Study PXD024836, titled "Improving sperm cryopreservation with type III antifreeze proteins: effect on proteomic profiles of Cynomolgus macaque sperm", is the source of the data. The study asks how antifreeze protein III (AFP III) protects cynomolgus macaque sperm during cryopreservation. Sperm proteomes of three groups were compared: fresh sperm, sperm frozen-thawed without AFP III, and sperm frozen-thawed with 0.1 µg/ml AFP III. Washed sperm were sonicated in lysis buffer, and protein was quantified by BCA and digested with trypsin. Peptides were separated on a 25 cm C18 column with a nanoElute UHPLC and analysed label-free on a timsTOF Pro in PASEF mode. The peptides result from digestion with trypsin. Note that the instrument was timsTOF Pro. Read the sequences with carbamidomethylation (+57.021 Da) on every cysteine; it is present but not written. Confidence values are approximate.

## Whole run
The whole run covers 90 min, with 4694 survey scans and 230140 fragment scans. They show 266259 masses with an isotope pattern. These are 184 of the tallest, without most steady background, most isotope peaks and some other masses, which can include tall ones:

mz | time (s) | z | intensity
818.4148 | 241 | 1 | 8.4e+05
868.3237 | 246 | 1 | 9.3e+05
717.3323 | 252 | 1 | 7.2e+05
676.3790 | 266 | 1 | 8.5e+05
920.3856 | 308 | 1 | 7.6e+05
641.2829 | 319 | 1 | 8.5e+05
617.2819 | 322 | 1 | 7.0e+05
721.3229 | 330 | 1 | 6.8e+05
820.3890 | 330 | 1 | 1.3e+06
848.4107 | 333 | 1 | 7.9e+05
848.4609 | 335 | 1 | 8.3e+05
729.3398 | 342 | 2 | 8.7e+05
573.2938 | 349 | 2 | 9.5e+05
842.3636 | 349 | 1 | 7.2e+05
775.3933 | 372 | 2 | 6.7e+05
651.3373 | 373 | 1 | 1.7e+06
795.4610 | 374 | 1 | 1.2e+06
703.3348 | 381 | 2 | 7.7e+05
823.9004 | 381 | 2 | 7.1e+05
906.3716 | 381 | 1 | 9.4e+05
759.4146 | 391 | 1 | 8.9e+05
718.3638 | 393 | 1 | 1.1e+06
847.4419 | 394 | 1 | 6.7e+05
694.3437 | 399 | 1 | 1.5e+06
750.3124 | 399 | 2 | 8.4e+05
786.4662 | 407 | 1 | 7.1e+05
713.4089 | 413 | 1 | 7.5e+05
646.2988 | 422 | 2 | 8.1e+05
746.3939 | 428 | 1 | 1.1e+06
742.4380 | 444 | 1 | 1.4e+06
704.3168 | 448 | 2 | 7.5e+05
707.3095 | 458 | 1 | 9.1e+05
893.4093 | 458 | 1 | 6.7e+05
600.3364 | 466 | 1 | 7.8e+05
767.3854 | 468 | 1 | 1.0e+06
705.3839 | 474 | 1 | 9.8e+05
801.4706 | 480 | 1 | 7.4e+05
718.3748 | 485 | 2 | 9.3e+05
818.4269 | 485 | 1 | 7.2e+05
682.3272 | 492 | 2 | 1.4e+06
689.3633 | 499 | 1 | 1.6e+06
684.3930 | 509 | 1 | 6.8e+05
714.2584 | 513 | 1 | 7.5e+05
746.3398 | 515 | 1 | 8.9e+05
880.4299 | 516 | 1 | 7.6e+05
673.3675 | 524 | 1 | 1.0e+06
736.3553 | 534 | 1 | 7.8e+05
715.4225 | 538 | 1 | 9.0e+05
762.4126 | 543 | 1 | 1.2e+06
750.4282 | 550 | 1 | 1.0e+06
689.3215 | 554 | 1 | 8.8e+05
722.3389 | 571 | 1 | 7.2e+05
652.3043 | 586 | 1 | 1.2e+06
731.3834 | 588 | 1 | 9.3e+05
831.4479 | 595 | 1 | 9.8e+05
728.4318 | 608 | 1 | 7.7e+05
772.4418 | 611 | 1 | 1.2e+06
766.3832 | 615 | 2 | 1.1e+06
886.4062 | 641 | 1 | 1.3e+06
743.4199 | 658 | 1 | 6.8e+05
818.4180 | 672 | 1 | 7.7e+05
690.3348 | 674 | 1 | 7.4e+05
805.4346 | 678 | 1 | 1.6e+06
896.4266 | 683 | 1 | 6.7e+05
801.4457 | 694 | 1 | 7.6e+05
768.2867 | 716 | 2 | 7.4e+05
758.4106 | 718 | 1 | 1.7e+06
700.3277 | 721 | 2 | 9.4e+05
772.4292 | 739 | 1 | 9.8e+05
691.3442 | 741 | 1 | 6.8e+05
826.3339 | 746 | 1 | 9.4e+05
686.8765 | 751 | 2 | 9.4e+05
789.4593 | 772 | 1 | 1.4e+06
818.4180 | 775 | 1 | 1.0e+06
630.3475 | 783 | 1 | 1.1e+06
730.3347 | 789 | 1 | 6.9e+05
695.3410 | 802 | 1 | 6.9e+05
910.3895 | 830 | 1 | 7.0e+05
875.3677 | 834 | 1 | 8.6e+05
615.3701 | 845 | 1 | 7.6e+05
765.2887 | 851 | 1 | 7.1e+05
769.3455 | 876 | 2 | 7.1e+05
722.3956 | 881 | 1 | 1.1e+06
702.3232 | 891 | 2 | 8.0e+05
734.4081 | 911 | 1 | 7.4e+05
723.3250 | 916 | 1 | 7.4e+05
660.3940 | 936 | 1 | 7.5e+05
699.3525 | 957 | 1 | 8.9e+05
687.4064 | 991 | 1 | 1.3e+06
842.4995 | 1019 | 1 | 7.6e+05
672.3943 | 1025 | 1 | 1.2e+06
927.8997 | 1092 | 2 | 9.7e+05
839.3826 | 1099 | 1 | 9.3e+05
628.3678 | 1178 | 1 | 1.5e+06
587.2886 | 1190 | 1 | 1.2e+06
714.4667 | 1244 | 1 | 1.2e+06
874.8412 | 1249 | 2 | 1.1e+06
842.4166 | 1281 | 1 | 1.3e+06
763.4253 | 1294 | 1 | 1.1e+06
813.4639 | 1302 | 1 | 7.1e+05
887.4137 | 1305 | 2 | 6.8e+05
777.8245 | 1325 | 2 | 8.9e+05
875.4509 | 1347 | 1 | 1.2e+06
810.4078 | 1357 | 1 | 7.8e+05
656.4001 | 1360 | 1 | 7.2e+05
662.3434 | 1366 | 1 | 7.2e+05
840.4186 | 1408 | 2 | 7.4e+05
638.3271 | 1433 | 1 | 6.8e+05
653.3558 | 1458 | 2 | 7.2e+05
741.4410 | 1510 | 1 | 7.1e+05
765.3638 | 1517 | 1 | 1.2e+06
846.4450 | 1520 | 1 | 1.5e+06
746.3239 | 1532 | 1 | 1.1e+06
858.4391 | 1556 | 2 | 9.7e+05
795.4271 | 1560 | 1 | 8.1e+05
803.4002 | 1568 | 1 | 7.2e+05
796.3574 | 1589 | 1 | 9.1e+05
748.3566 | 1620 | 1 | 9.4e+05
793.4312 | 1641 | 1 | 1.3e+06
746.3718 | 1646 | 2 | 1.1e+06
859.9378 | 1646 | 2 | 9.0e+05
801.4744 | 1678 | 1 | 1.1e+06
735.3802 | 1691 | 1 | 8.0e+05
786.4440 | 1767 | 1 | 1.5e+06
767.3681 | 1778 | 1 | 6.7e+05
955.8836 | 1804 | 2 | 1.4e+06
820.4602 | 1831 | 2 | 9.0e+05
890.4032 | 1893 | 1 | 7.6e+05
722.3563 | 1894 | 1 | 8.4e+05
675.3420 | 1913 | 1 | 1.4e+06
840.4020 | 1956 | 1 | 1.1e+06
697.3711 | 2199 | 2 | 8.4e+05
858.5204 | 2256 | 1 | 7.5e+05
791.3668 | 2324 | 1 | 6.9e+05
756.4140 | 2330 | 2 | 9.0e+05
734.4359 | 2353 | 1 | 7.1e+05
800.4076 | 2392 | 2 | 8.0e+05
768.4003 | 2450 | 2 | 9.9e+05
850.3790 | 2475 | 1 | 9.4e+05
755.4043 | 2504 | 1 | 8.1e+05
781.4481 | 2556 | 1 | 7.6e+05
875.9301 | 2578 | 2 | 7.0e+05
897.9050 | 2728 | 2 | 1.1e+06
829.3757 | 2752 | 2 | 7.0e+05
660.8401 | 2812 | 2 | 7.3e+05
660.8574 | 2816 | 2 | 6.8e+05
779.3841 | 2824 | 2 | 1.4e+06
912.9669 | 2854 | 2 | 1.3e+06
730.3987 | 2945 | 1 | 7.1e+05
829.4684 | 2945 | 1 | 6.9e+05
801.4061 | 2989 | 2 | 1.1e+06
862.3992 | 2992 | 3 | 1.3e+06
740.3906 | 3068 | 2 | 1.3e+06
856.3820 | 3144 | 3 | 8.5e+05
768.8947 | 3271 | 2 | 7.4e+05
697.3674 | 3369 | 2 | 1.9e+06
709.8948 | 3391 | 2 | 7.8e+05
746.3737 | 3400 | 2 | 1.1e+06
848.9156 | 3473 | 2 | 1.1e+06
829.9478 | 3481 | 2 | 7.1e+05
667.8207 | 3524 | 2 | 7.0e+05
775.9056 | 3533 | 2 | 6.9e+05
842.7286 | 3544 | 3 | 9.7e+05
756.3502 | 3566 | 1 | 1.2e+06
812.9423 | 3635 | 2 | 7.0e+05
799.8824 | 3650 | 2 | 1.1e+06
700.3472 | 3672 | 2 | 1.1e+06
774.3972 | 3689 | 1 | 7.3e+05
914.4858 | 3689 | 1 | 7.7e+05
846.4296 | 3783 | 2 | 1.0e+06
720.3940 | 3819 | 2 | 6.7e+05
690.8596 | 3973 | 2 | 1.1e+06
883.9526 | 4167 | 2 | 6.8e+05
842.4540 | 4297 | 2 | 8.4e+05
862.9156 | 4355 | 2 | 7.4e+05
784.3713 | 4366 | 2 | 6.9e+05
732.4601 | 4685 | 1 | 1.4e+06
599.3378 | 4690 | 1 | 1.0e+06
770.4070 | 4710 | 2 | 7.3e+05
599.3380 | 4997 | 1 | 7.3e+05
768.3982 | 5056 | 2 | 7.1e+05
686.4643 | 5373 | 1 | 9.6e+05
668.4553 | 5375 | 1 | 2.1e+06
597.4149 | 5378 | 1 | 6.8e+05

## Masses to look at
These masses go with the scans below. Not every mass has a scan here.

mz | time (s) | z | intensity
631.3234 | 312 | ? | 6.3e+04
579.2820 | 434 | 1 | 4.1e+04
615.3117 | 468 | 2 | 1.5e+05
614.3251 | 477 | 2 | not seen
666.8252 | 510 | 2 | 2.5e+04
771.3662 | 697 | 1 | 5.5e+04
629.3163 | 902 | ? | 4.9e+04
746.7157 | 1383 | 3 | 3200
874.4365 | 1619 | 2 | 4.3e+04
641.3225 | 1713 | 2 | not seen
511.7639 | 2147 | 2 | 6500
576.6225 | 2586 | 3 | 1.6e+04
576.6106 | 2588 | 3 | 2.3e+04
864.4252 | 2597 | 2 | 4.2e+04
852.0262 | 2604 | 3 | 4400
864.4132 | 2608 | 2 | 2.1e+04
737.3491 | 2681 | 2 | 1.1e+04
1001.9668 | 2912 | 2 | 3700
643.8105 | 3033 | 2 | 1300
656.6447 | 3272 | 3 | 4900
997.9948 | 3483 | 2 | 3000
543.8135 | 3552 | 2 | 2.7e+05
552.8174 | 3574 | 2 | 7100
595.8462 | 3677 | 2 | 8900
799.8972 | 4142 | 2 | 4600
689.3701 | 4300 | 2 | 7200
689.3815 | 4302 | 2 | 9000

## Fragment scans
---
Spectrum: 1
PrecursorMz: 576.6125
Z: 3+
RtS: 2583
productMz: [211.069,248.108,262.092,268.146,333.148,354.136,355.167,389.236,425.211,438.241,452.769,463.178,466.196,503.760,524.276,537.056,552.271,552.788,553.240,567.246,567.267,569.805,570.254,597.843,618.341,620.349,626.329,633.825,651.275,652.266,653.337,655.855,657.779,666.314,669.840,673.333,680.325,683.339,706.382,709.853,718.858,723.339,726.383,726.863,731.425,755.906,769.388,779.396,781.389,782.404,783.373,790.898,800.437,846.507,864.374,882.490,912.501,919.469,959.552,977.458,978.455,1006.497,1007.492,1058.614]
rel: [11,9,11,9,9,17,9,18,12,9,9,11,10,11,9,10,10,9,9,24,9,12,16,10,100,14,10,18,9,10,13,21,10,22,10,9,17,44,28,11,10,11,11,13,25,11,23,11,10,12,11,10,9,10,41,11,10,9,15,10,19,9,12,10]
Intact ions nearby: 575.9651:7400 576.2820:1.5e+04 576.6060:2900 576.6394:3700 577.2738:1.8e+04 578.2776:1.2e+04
Identified fragments:
683.339	y6
666.314	y6-NH3
633.825	y11 2+
570.254	y5
782.404	y7
1007.492	y9 isotope
503.760	y9 2+
726.383	y13 2+
466.196	y4-NH3
790.898	y14 2+
1006.497	y9
355.167	y3
919.469	y8
553.240	y5-NH3
ID: FENAFLSHVISQHQA
Reliability: 99%

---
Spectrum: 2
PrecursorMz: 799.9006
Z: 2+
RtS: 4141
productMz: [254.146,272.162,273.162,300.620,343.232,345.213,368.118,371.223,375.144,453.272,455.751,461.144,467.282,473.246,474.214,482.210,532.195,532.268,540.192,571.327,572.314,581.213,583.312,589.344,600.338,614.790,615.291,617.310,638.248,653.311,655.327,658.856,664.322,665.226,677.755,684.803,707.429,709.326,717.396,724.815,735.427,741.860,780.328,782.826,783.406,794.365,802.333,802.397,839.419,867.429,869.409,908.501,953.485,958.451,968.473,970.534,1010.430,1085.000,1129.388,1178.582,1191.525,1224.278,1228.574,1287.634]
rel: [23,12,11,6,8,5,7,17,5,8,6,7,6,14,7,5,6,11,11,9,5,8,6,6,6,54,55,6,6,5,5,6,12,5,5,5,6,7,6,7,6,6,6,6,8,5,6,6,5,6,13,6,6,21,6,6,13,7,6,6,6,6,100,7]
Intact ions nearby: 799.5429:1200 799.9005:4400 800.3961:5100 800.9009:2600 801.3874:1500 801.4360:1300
Identified fragments:
1228.574	y11
615.291	y11 2+ isotope
614.790	y11 2+
254.146	b3-H2O
371.223	b4
473.246	y4
664.322	y12 2+
343.232	a4
572.314	y5
ID: ATVVPEDVSEVIFGH
Reliability: 80%

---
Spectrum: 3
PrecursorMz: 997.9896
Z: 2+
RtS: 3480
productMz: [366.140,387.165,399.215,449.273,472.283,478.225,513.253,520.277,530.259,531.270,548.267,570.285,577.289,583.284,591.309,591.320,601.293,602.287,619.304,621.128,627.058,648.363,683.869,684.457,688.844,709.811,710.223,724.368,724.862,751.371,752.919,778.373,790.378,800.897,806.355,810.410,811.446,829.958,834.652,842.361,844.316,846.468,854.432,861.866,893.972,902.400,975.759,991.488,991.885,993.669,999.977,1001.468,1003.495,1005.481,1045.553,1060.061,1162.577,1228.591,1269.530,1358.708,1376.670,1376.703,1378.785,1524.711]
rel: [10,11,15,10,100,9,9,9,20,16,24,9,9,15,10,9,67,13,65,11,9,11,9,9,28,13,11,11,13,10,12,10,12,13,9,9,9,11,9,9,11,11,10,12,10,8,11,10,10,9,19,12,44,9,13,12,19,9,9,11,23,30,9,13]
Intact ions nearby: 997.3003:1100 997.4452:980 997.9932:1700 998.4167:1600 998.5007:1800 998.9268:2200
Identified fragments:
472.283	y4
601.293	b6-H2O
619.304	b6
1003.495	y9
1376.703	y12
688.844	y12 2+
548.267	b5
530.259	b5-H2O
1162.577	b11-H2O
399.215	b4-H2O
724.368	y13 2+
591.309	a6
520.277	a5
ID: TLTTMAPYLSTEDVPLSR
Reliability: 60%

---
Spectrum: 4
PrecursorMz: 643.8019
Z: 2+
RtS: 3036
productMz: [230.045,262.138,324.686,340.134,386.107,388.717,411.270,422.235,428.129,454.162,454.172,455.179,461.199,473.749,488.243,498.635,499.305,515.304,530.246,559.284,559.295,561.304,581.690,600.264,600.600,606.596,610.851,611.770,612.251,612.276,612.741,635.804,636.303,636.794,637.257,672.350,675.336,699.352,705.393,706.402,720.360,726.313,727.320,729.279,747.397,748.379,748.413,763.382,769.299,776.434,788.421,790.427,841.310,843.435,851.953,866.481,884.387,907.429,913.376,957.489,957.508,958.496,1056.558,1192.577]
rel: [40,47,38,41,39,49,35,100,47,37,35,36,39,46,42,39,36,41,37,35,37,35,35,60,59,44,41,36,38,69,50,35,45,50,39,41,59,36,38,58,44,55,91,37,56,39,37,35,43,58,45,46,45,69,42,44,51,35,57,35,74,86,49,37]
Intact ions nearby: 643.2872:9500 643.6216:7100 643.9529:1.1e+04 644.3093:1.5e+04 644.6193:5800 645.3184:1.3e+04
Identified fragments:
612.276	b5
675.336	y5
726.313	b6
262.138	y2
788.421	y6
386.107	b3
561.304	y4
ID: CNE[Dehydrated]IINWLDK
Reliability: 40%

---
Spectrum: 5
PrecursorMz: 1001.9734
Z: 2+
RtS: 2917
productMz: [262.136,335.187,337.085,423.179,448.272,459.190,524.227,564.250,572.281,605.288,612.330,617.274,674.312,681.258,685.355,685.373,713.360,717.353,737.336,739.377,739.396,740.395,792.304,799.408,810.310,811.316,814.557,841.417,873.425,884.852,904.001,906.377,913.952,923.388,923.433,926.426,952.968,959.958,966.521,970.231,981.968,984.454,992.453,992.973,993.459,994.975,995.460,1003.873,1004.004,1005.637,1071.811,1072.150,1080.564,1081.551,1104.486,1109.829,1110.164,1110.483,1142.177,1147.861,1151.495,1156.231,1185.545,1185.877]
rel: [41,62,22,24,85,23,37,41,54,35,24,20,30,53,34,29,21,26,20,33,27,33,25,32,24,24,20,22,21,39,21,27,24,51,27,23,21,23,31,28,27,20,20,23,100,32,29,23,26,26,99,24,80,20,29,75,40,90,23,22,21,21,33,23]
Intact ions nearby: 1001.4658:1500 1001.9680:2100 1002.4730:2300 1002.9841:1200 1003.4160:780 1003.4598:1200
Identified fragments:
993.459	prec-NH3 2+
448.272	y4
1080.564	y9
335.187	y3
681.258	b6
923.388	b8
966.521	y8
739.396	y6
717.353	y12-H2O 2+
792.304	b7-H2O
913.952	y15-H2O 2+
423.179	b4
811.316	b7 isotope
810.310	b7
992.973	prec-H2O 2+
1151.495	b10
ID: GTTYEEEINNIQYITSK
Reliability: 99%

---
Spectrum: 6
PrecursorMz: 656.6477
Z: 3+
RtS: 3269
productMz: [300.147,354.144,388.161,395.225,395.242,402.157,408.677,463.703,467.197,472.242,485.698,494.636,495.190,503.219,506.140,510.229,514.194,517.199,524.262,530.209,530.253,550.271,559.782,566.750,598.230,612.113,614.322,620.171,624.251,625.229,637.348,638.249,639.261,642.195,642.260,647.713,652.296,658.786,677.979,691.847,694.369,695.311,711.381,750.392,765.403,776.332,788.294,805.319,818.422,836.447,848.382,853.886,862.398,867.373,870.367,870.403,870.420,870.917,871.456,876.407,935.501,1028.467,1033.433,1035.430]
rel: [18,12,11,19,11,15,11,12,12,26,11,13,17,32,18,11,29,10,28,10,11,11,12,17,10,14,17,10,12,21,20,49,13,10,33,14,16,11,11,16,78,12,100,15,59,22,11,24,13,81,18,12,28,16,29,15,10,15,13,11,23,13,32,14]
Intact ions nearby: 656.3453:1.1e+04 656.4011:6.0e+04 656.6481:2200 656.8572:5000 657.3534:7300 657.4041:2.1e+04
Identified fragments:
836.447	y8
694.369	y6
765.403	y7
1033.433	b8
870.367	b7
524.262	y4
935.501	y9
637.348	y5
395.225	y3
495.190	internal QDNH
614.322	y11-H2O 2+
566.750	b9 2+
691.847	y12 2+
870.917	y15 2+ isotope
818.422	y8-H2O
870.420	y15 2+
ID: DLQDNHFYVAAGLETFK
Reliability: 99%

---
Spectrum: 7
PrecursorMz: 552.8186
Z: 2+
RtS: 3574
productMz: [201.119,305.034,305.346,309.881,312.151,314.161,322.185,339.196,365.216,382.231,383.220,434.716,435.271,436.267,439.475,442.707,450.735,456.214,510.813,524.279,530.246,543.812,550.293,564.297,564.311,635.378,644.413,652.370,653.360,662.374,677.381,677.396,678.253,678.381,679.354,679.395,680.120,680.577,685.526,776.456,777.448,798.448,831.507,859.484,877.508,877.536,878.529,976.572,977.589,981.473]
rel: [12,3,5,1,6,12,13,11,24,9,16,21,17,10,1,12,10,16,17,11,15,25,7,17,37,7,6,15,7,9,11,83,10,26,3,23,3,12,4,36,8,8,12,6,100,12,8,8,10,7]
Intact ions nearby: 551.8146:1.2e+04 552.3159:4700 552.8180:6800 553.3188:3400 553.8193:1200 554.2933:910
Identified fragments:
877.508	y7
677.396	y5
564.311	y4
776.456	y6
543.812	prec-H2O 2+
435.271	y3
652.370	b6-H2O
322.185	y2
339.196	y5 2+
976.572	y8
653.360	b6-NH3
859.484	y7-H2O
312.151	b3-NH3
ID: QVTVLELFR
Reliability: 99%

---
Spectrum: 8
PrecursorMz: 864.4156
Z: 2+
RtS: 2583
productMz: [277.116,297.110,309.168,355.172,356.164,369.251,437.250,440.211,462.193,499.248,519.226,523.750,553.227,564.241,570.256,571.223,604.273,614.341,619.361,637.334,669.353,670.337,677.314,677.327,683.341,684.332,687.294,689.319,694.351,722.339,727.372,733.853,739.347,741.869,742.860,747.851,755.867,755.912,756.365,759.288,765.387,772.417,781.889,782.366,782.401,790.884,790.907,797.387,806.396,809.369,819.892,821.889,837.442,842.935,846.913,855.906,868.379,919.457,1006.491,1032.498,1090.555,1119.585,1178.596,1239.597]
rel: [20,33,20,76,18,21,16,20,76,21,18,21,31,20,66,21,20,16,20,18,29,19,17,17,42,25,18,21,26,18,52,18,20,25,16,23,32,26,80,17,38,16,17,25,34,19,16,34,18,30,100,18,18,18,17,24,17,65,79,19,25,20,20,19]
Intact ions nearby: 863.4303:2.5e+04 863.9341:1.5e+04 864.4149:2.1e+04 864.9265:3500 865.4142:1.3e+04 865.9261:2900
Same neutral mass as scan 1, in a different charge state and at about the same time. Recurring here: that scan's y3, y5, y6, y7, y8, y9 and y14 2+.
Identified fragments:
819.892	b14 2+
1006.491	y9
355.172	y3
462.193	b4
570.256	y5
919.457	y8
683.341	y6
765.387	y7-NH3
782.401	y7
755.867	b13 2+
553.227	y5-NH3
809.369	b7
669.353	y12 2+
694.351	a6
782.366	y14-NH3 2+
855.906	prec-NH3 2+
277.116	b2
1119.585	y10
790.884	y14 2+
722.339	b6
781.889	y14-H2O 2+
ID: FENAFLSHVISQHQA
Reliability: 99%

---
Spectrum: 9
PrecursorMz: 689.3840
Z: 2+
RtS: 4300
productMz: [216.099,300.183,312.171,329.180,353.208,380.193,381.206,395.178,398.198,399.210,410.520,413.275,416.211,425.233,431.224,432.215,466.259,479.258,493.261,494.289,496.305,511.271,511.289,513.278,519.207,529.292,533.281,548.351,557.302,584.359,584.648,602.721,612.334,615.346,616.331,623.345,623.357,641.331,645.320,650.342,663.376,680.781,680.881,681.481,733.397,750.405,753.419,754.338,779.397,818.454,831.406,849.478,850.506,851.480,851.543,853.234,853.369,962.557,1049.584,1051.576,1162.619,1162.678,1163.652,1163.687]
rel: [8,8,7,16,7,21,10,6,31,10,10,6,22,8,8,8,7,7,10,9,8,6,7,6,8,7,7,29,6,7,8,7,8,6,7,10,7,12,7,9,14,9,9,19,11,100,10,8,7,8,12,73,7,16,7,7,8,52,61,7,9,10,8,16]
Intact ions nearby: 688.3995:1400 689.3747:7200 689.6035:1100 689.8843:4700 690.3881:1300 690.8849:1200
Identified fragments:
750.405	y6
849.478	y7
1049.584	y9
962.557	y8
398.198	b4-H2O
548.351	y4
416.211	b4
329.180	b3
663.376	y5
1162.678	y10
680.881	prec-NH3 2+
216.099	b2
511.289	b5-H2O
529.292	b5
623.357	y11-H2O 2+
413.275	internal LSLV
ID: NTLSLVSDFIIR
Reliability: 99%

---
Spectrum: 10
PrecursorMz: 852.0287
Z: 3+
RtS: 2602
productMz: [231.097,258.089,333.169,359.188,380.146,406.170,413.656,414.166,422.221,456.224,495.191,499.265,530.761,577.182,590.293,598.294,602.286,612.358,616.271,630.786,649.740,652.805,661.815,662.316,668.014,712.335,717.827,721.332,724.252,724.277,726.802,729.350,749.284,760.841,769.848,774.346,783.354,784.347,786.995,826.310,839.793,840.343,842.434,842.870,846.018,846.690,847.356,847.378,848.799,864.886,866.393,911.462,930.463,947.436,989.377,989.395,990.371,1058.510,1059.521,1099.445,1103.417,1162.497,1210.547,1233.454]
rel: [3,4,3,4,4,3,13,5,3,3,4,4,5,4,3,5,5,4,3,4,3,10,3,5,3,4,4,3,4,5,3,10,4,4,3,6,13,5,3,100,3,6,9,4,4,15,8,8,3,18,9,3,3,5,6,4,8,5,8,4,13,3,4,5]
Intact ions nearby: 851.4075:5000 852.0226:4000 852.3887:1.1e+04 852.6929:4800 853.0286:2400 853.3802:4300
Identified fragments:
826.310	y6
864.886	b14 2+
1103.417	y8
413.656	y6 2+
783.354	b13 2+
729.350	b6
652.805	b11-H2O 2+
842.434	b7
774.346	b13-H2O 2+
989.377	y7
662.316	b11 2+ isotope
602.286	b10-H2O 2+
1058.510	b9
359.188	b3
712.335	b6-NH3
717.827	b12-NH3 2+
499.265	internal KPCL
846.018	prec-H2O 3+
495.191	y7 2+
258.089	internal PC
661.815	b11 2+
231.097	b2
406.170	y3
616.271	b5
456.224	b8-H2O 2+
1162.497	y18 2+
911.462	b8-H2O
ID: TEKPCLLSEYTENYPCYHSY
Reliability: 99%

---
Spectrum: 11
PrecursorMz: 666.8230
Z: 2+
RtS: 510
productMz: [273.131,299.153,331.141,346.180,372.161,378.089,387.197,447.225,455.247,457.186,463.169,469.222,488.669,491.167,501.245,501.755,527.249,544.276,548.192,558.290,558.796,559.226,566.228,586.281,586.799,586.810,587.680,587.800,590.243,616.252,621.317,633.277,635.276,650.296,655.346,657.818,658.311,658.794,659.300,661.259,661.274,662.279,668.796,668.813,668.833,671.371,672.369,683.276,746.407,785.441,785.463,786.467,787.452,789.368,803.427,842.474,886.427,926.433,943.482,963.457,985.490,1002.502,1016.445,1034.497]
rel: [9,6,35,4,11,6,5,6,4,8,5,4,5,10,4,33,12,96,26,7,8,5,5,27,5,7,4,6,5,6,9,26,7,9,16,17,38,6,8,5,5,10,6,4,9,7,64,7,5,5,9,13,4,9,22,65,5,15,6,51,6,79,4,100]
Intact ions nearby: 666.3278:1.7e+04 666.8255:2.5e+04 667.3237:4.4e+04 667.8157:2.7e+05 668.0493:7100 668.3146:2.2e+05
Identified fragments:
544.276	y5
1002.502	y9
842.474	y8
672.369	y6
658.311	prec-NH3 2+
331.141	b3
501.755	y9 2+
548.192	b5
633.277	a6
657.818	prec-H2O 2+
655.346	y6-NH3
527.249	y5-NH3
491.167	b4
785.463	y7
789.368	b7
558.796	y10 2+ isotope
586.810	y11 2+
558.290	y10 2+
985.490	y9-NH3
447.225	y4
886.427	b8
661.274	b6
346.180	y3
ID: CGICGLKPTGNR
Reliability: 99%

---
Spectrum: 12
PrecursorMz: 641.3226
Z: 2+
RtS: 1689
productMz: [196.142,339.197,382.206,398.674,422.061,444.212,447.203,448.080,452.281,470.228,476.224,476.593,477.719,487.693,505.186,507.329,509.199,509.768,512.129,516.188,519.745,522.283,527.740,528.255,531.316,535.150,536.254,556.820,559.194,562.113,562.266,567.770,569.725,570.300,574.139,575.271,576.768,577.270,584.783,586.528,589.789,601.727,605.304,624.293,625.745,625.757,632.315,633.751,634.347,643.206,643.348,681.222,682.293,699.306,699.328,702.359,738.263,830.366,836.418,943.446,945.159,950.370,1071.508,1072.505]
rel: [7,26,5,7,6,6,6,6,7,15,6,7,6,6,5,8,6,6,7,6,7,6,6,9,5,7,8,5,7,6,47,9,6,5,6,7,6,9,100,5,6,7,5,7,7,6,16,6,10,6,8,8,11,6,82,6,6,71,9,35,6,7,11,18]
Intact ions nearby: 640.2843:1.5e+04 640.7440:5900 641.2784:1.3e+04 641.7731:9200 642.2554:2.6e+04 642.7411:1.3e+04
Identified fragments:
584.783	y10 2+
699.328	y6
830.366	y7
562.266	y5
943.446	y8
339.197	b3
632.315	prec-H2O 2+
682.293	y6-NH3
1071.508	y9
536.254	y9 2+
452.281	b4
527.740	y9-NH3 2+
702.359	b6-H2O
ID: LPQIMHGCGIR
Reliability: 99%

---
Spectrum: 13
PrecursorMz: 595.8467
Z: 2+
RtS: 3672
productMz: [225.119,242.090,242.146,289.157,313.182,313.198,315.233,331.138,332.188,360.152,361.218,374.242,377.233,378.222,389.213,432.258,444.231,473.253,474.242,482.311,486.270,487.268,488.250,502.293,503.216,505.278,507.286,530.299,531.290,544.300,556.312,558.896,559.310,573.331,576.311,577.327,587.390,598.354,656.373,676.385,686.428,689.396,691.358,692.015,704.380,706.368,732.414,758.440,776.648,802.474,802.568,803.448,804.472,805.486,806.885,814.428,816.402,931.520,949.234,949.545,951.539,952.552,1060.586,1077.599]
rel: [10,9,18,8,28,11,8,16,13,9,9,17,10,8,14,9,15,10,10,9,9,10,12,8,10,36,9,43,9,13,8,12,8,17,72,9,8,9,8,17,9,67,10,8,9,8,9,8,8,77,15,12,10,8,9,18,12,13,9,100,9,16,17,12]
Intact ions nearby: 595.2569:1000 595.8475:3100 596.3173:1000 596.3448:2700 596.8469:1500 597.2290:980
Identified fragments:
949.545	y8
802.474	y7
576.311	y5
689.396	y6
505.278	y4
313.182	internal LAQ
242.146	b2
374.242	internal FLL
1060.586	y9-NH3
331.138	internal AQM
389.213	b3
1077.599	y9
488.250	y4-NH3
487.268	y4-H2O
225.119	b2-NH3
686.428	b6
361.218	a3
598.354	b5-NH3
502.293	b4
ID: IQFLLAQMVK
Reliability: 99%

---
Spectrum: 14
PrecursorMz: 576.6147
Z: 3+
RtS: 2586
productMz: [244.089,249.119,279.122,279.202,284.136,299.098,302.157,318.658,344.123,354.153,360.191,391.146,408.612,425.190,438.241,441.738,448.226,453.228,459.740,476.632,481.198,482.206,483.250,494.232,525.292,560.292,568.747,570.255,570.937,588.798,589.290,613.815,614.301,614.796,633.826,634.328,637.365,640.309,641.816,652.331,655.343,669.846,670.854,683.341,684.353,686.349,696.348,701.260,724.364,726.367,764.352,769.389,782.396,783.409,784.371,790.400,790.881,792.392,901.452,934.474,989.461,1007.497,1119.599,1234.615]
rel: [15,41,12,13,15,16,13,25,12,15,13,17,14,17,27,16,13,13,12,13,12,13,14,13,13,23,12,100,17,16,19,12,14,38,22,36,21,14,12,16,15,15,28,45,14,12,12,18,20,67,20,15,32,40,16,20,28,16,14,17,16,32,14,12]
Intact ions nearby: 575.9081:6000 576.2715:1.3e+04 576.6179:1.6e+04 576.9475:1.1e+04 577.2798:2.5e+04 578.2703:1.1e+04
The same neutral mass as scan 8, at another charge and at about the same time. Recurring here: scan 8's y5, y6, y7, y10 and y14 2+.
Identified fragments:
570.255	y5
726.367	y13 2+
683.341	y6
249.119	a2
614.796	b11-NH3 2+
782.396	y7
790.881	y14 2+
560.292	y10 2+
633.826	y11 2+
570.937	prec-NH3 3+
989.461	y9-NH3
614.301	b11-H2O 2+
1119.599	y10
901.452	y8-H2O
ID: FENAFLSHVISQHQA
Reliability: 80%

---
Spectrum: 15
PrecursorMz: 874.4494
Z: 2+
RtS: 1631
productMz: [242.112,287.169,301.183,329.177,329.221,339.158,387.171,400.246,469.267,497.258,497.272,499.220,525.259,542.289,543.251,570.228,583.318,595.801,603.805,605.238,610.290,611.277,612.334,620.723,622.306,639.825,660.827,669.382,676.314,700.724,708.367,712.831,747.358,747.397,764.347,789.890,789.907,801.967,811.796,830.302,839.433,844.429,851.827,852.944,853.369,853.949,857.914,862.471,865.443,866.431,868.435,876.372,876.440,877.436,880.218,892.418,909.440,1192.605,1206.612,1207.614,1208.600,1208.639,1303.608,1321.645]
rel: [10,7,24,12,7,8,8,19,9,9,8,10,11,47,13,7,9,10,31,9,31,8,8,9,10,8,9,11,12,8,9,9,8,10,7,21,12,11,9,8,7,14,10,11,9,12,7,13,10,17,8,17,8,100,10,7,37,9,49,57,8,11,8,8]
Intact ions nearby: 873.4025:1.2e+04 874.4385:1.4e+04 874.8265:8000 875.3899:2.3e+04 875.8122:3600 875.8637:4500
Identified fragments:
1207.614	y10 isotope
1206.612	y10
542.289	b6
909.440	y7
603.805	y10 2+
610.290	y5
329.177	internal SIQ
525.259	b6-NH3
865.443	prec-H2O 2+
622.306	b7-NH3
1192.605	b12-NH3
660.827	y11 2+
708.367	b8-H2O
1303.608	y11-NH3
639.825	b13-H2O 2+
892.418	y7-NH3
764.347	y6-NH3
ID: VASGLNPSIQK[Carbamyl]ASNYR
Reliability: 40%

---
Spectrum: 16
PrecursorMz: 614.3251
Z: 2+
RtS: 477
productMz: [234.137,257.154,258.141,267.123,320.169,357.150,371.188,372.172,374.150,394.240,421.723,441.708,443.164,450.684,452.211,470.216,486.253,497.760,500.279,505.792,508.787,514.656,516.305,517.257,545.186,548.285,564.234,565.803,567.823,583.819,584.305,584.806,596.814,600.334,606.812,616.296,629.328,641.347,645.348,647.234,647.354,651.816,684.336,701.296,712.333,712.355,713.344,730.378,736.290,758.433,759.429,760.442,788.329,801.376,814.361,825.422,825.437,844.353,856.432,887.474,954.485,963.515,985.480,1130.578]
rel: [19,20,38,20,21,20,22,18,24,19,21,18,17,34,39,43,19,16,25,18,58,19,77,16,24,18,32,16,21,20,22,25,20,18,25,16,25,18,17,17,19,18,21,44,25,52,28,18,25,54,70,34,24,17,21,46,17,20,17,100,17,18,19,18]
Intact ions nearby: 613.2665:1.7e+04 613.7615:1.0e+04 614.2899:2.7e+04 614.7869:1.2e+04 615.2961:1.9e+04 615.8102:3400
Identified fragments:
887.474	y7
516.305	y4
758.433	y6
712.355	b6
470.216	b4
452.211	b4-H2O
258.141	y2-NH3
371.188	internal EIQ
486.253	internal DKEL
372.172	internal ELE
1130.578	y9
825.437	b7
645.348	y5
565.803	y9 2+
ID: PDKELEIQQK
Reliability: 99%

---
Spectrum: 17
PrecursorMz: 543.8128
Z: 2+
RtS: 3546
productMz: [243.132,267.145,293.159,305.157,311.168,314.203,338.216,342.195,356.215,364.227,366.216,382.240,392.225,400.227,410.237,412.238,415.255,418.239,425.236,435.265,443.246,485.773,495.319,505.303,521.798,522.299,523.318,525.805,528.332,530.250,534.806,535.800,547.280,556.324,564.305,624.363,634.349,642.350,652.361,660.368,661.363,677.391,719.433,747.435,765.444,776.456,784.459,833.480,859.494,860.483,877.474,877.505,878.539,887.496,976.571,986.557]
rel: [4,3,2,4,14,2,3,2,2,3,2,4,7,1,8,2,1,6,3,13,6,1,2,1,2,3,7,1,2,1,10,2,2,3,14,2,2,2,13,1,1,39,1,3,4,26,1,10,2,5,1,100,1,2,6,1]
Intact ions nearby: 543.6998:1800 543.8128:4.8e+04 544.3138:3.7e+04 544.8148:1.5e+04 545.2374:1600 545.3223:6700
Identified fragments: -
ID: no reliable match

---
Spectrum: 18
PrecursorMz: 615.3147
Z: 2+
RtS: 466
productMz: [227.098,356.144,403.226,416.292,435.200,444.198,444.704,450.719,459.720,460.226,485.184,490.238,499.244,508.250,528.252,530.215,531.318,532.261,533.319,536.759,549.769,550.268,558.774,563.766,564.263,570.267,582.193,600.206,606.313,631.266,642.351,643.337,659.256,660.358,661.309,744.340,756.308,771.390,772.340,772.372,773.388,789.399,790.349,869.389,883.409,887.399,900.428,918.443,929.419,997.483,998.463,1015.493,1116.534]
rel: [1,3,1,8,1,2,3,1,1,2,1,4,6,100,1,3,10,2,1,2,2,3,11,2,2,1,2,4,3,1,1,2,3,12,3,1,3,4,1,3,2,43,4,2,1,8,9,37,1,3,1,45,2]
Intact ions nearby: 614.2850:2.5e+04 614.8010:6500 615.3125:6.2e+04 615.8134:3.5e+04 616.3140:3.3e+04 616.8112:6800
Identified fragments:
508.250	y8 2+
1015.493	y8
789.399	y6
918.443	y7
660.358	y5
558.774	y9 2+
531.318	y4
900.428	y7-H2O
416.292	y3
499.244	y8-H2O 2+
600.206	internal PEEED
771.390	y6-H2O
772.372	y6-NH3
756.308	internal PEEEDR
606.313	prec-H2O 2+
530.215	internal EEDR
550.268	y9-H2O 2+ isotope
997.483	y8-H2O
549.769	y9-H2O 2+
1116.534	y9
643.337	y5-NH3
459.720	y7 2+
642.351	y5-H2O
227.098	internal PE
485.184	internal PEEE
570.267	b5
450.719	y7-H2O 2+
998.463	y8-NH3
ID: LTPEEEDRLK
Reliability: 99%

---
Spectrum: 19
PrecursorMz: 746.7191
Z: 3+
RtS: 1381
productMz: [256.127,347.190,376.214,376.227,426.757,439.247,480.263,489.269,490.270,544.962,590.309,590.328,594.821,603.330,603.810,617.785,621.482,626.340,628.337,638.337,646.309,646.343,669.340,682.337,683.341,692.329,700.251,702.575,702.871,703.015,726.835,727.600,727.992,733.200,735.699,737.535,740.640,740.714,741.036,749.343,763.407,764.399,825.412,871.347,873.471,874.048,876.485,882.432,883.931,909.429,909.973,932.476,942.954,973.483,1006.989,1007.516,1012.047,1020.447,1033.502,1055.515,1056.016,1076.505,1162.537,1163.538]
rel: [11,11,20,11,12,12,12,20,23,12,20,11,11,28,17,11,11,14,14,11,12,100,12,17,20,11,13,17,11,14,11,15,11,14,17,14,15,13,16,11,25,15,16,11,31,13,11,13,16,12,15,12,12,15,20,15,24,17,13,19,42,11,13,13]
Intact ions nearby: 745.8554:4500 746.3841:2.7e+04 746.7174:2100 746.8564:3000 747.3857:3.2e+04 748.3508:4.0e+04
Identified fragments:
646.343	y6
1056.016	y19 2+ isotope
873.471	y8
603.330	b11 2+
763.407	b7
683.341	b12 2+
376.214	y3
489.269	b9 2+
1006.989	y18 2+
1055.515	y19 2+
741.036	prec-NH3 3+
825.412	b15 2+
973.483	b18-H2O 2+
626.340	b6
628.337	y6-H2O
740.714	prec-H2O 3+
1033.502	y9
1163.538	y10 isotope
1162.537	y10
882.432	b16 2+
480.263	b9-H2O 2+
876.485	b8
594.821	b11-NH3 2+
256.127	internal PSA
ID: KPSALEHITVECQVGNVTQK
Reliability: 99%

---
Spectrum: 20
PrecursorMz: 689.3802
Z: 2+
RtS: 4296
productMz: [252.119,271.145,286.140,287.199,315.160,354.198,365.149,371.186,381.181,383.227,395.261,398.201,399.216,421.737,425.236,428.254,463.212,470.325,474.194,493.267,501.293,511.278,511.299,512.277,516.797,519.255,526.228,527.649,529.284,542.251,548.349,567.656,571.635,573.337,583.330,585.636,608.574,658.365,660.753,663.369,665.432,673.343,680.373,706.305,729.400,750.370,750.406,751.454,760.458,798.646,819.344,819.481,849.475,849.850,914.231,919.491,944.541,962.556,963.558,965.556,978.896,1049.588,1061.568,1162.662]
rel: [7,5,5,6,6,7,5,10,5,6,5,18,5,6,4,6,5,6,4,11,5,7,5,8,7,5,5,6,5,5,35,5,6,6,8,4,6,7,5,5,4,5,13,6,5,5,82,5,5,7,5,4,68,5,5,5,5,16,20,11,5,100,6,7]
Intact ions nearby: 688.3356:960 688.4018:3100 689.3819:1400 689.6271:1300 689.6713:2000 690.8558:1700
The same precursor as scan 9 and at about the same time. Shared peaks include scan 9's y4, y5, y6, y7, y8, y9 and y10.
Identified fragments:
1049.588	y9
750.406	y6
849.475	y7
548.349	y4
398.201	b4-H2O
962.556	y8
680.373	prec-H2O 2+
1162.662	y10
511.278	b5-H2O
944.541	y8-H2O
663.369	y5
463.212	internal SDFI
425.236	y7 2+
ID: NTLSLVSDFIIR
Reliability: 99%

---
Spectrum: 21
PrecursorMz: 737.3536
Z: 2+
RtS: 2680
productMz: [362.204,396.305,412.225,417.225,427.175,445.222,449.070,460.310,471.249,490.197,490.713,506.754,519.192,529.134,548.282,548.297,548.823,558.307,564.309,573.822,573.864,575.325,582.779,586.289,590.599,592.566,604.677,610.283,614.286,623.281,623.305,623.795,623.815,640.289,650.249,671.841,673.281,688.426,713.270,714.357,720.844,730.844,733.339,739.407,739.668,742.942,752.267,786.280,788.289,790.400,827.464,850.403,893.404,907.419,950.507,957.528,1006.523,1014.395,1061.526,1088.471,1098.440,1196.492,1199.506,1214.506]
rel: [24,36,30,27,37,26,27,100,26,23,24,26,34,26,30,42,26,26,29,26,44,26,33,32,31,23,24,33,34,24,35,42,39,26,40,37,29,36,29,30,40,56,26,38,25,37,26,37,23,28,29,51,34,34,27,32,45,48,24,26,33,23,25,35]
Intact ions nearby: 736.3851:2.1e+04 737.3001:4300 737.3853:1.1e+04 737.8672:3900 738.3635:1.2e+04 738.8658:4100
Identified fragments:
460.310	y4
1014.395	b8
786.280	b6
688.426	y6
1214.506	b10
623.305	y10 2+
614.286	y10-H2O 2+
558.307	y5-NH3
1196.492	b10-H2O
ID: DLCEMHIDTVLK
Reliability: 30%

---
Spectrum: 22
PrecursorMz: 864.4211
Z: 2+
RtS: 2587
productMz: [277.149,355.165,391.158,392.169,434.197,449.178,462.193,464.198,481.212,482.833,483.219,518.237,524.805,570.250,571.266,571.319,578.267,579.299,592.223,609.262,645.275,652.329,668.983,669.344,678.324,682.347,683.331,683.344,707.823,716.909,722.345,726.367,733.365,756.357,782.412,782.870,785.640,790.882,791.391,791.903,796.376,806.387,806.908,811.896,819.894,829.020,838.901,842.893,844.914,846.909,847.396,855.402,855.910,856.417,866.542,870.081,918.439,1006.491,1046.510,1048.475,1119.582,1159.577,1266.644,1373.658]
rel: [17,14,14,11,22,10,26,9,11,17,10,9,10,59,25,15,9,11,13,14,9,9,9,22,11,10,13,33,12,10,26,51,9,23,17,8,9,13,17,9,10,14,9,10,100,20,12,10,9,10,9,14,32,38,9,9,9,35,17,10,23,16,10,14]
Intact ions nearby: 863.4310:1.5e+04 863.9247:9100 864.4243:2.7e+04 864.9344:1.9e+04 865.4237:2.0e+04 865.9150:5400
Same precursor as scan 8 and at about the same time. Recurring here: that scan's y3, y5, y6, y7, y9, y10, y12 2+ and y14 2+.
Identified fragments:
819.894	b14 2+
570.250	y5
726.367	y13 2+
856.417	prec-NH3 2+ isotope
1006.491	y9
683.344	y6
855.910	prec-NH3 2+
462.193	b4
722.345	b6
1119.582	y10
434.197	a4
669.344	y12 2+
782.412	y7
791.391	y14 2+ isotope
355.165	y3
855.402	prec-H2O 2+
609.262	b5
1373.658	b12
391.158	b3
790.882	y14 2+
678.324	b12-H2O 2+
481.212	internal SQHQ
1266.644	y11
483.219	y4
ID: FENAFLSHVISQHQA
Reliability: 99%

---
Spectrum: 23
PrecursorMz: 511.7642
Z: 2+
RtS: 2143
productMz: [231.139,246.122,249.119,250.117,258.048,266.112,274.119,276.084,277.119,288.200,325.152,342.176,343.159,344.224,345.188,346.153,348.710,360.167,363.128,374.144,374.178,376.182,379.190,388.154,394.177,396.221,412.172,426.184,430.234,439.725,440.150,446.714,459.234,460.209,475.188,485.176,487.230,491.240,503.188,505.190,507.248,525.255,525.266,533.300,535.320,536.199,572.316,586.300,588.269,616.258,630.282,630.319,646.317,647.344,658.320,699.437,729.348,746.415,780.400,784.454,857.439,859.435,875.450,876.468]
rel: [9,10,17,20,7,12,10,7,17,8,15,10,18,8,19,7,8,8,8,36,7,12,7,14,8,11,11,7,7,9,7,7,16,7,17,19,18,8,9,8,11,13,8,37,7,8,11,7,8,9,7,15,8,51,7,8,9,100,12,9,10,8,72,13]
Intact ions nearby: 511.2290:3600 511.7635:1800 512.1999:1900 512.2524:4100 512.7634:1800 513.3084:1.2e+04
Identified fragments:
746.415	y6
875.450	y7
647.344	y5
533.300	y4
374.144	internal VNC
343.159	internal EVN
487.230	internal VNCL
249.119	a2
277.119	b2
630.319	y5-NH3
376.182	b3
857.439	y7-H2O
503.188	internal EVNC
ID: FEVNCLIK
Reliability: 90%

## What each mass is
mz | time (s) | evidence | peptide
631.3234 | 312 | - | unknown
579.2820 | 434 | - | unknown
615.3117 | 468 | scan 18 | LTPEEEDRLK
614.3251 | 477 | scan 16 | PDKELEIQQK
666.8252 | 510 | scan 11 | CGICGLKPTGNR
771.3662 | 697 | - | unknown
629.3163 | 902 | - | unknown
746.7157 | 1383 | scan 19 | KPSALEHITVECQVGNVTQK
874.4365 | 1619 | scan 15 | VASGLNPSIQK[Carbamyl]ASNYR (only a guess)
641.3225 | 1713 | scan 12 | LPQIMHGCGIR
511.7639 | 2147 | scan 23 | FEVNCLIK
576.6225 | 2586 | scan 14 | FENAFLSHVISQHQA (uncertain)
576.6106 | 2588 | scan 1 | FENAFLSHVISQHQA
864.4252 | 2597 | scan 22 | FENAFLSHVISQHQA
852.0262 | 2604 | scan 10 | TEKPCLLSEYTENYPCYHSY
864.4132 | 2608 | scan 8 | FENAFLSHVISQHQA
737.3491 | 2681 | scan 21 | DLCEMHIDTVLK (only a guess)
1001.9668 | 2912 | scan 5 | GTTYEEEINNIQYITSK
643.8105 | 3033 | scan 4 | CNE[Dehydrated]IINWLDK (only a guess)
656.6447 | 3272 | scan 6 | DLQDNHFYVAAGLETFK
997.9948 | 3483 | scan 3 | TLTTMAPYLSTEDVPLSR (uncertain)
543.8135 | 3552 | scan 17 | unknown
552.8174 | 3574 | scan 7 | QVTVLELFR
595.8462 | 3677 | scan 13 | IQFLLAQMVK
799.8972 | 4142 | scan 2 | ATVVPEDVSEVIFGH (uncertain)
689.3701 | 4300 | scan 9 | NTLSLVSDFIIR
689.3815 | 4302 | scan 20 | NTLSLVSDFIIR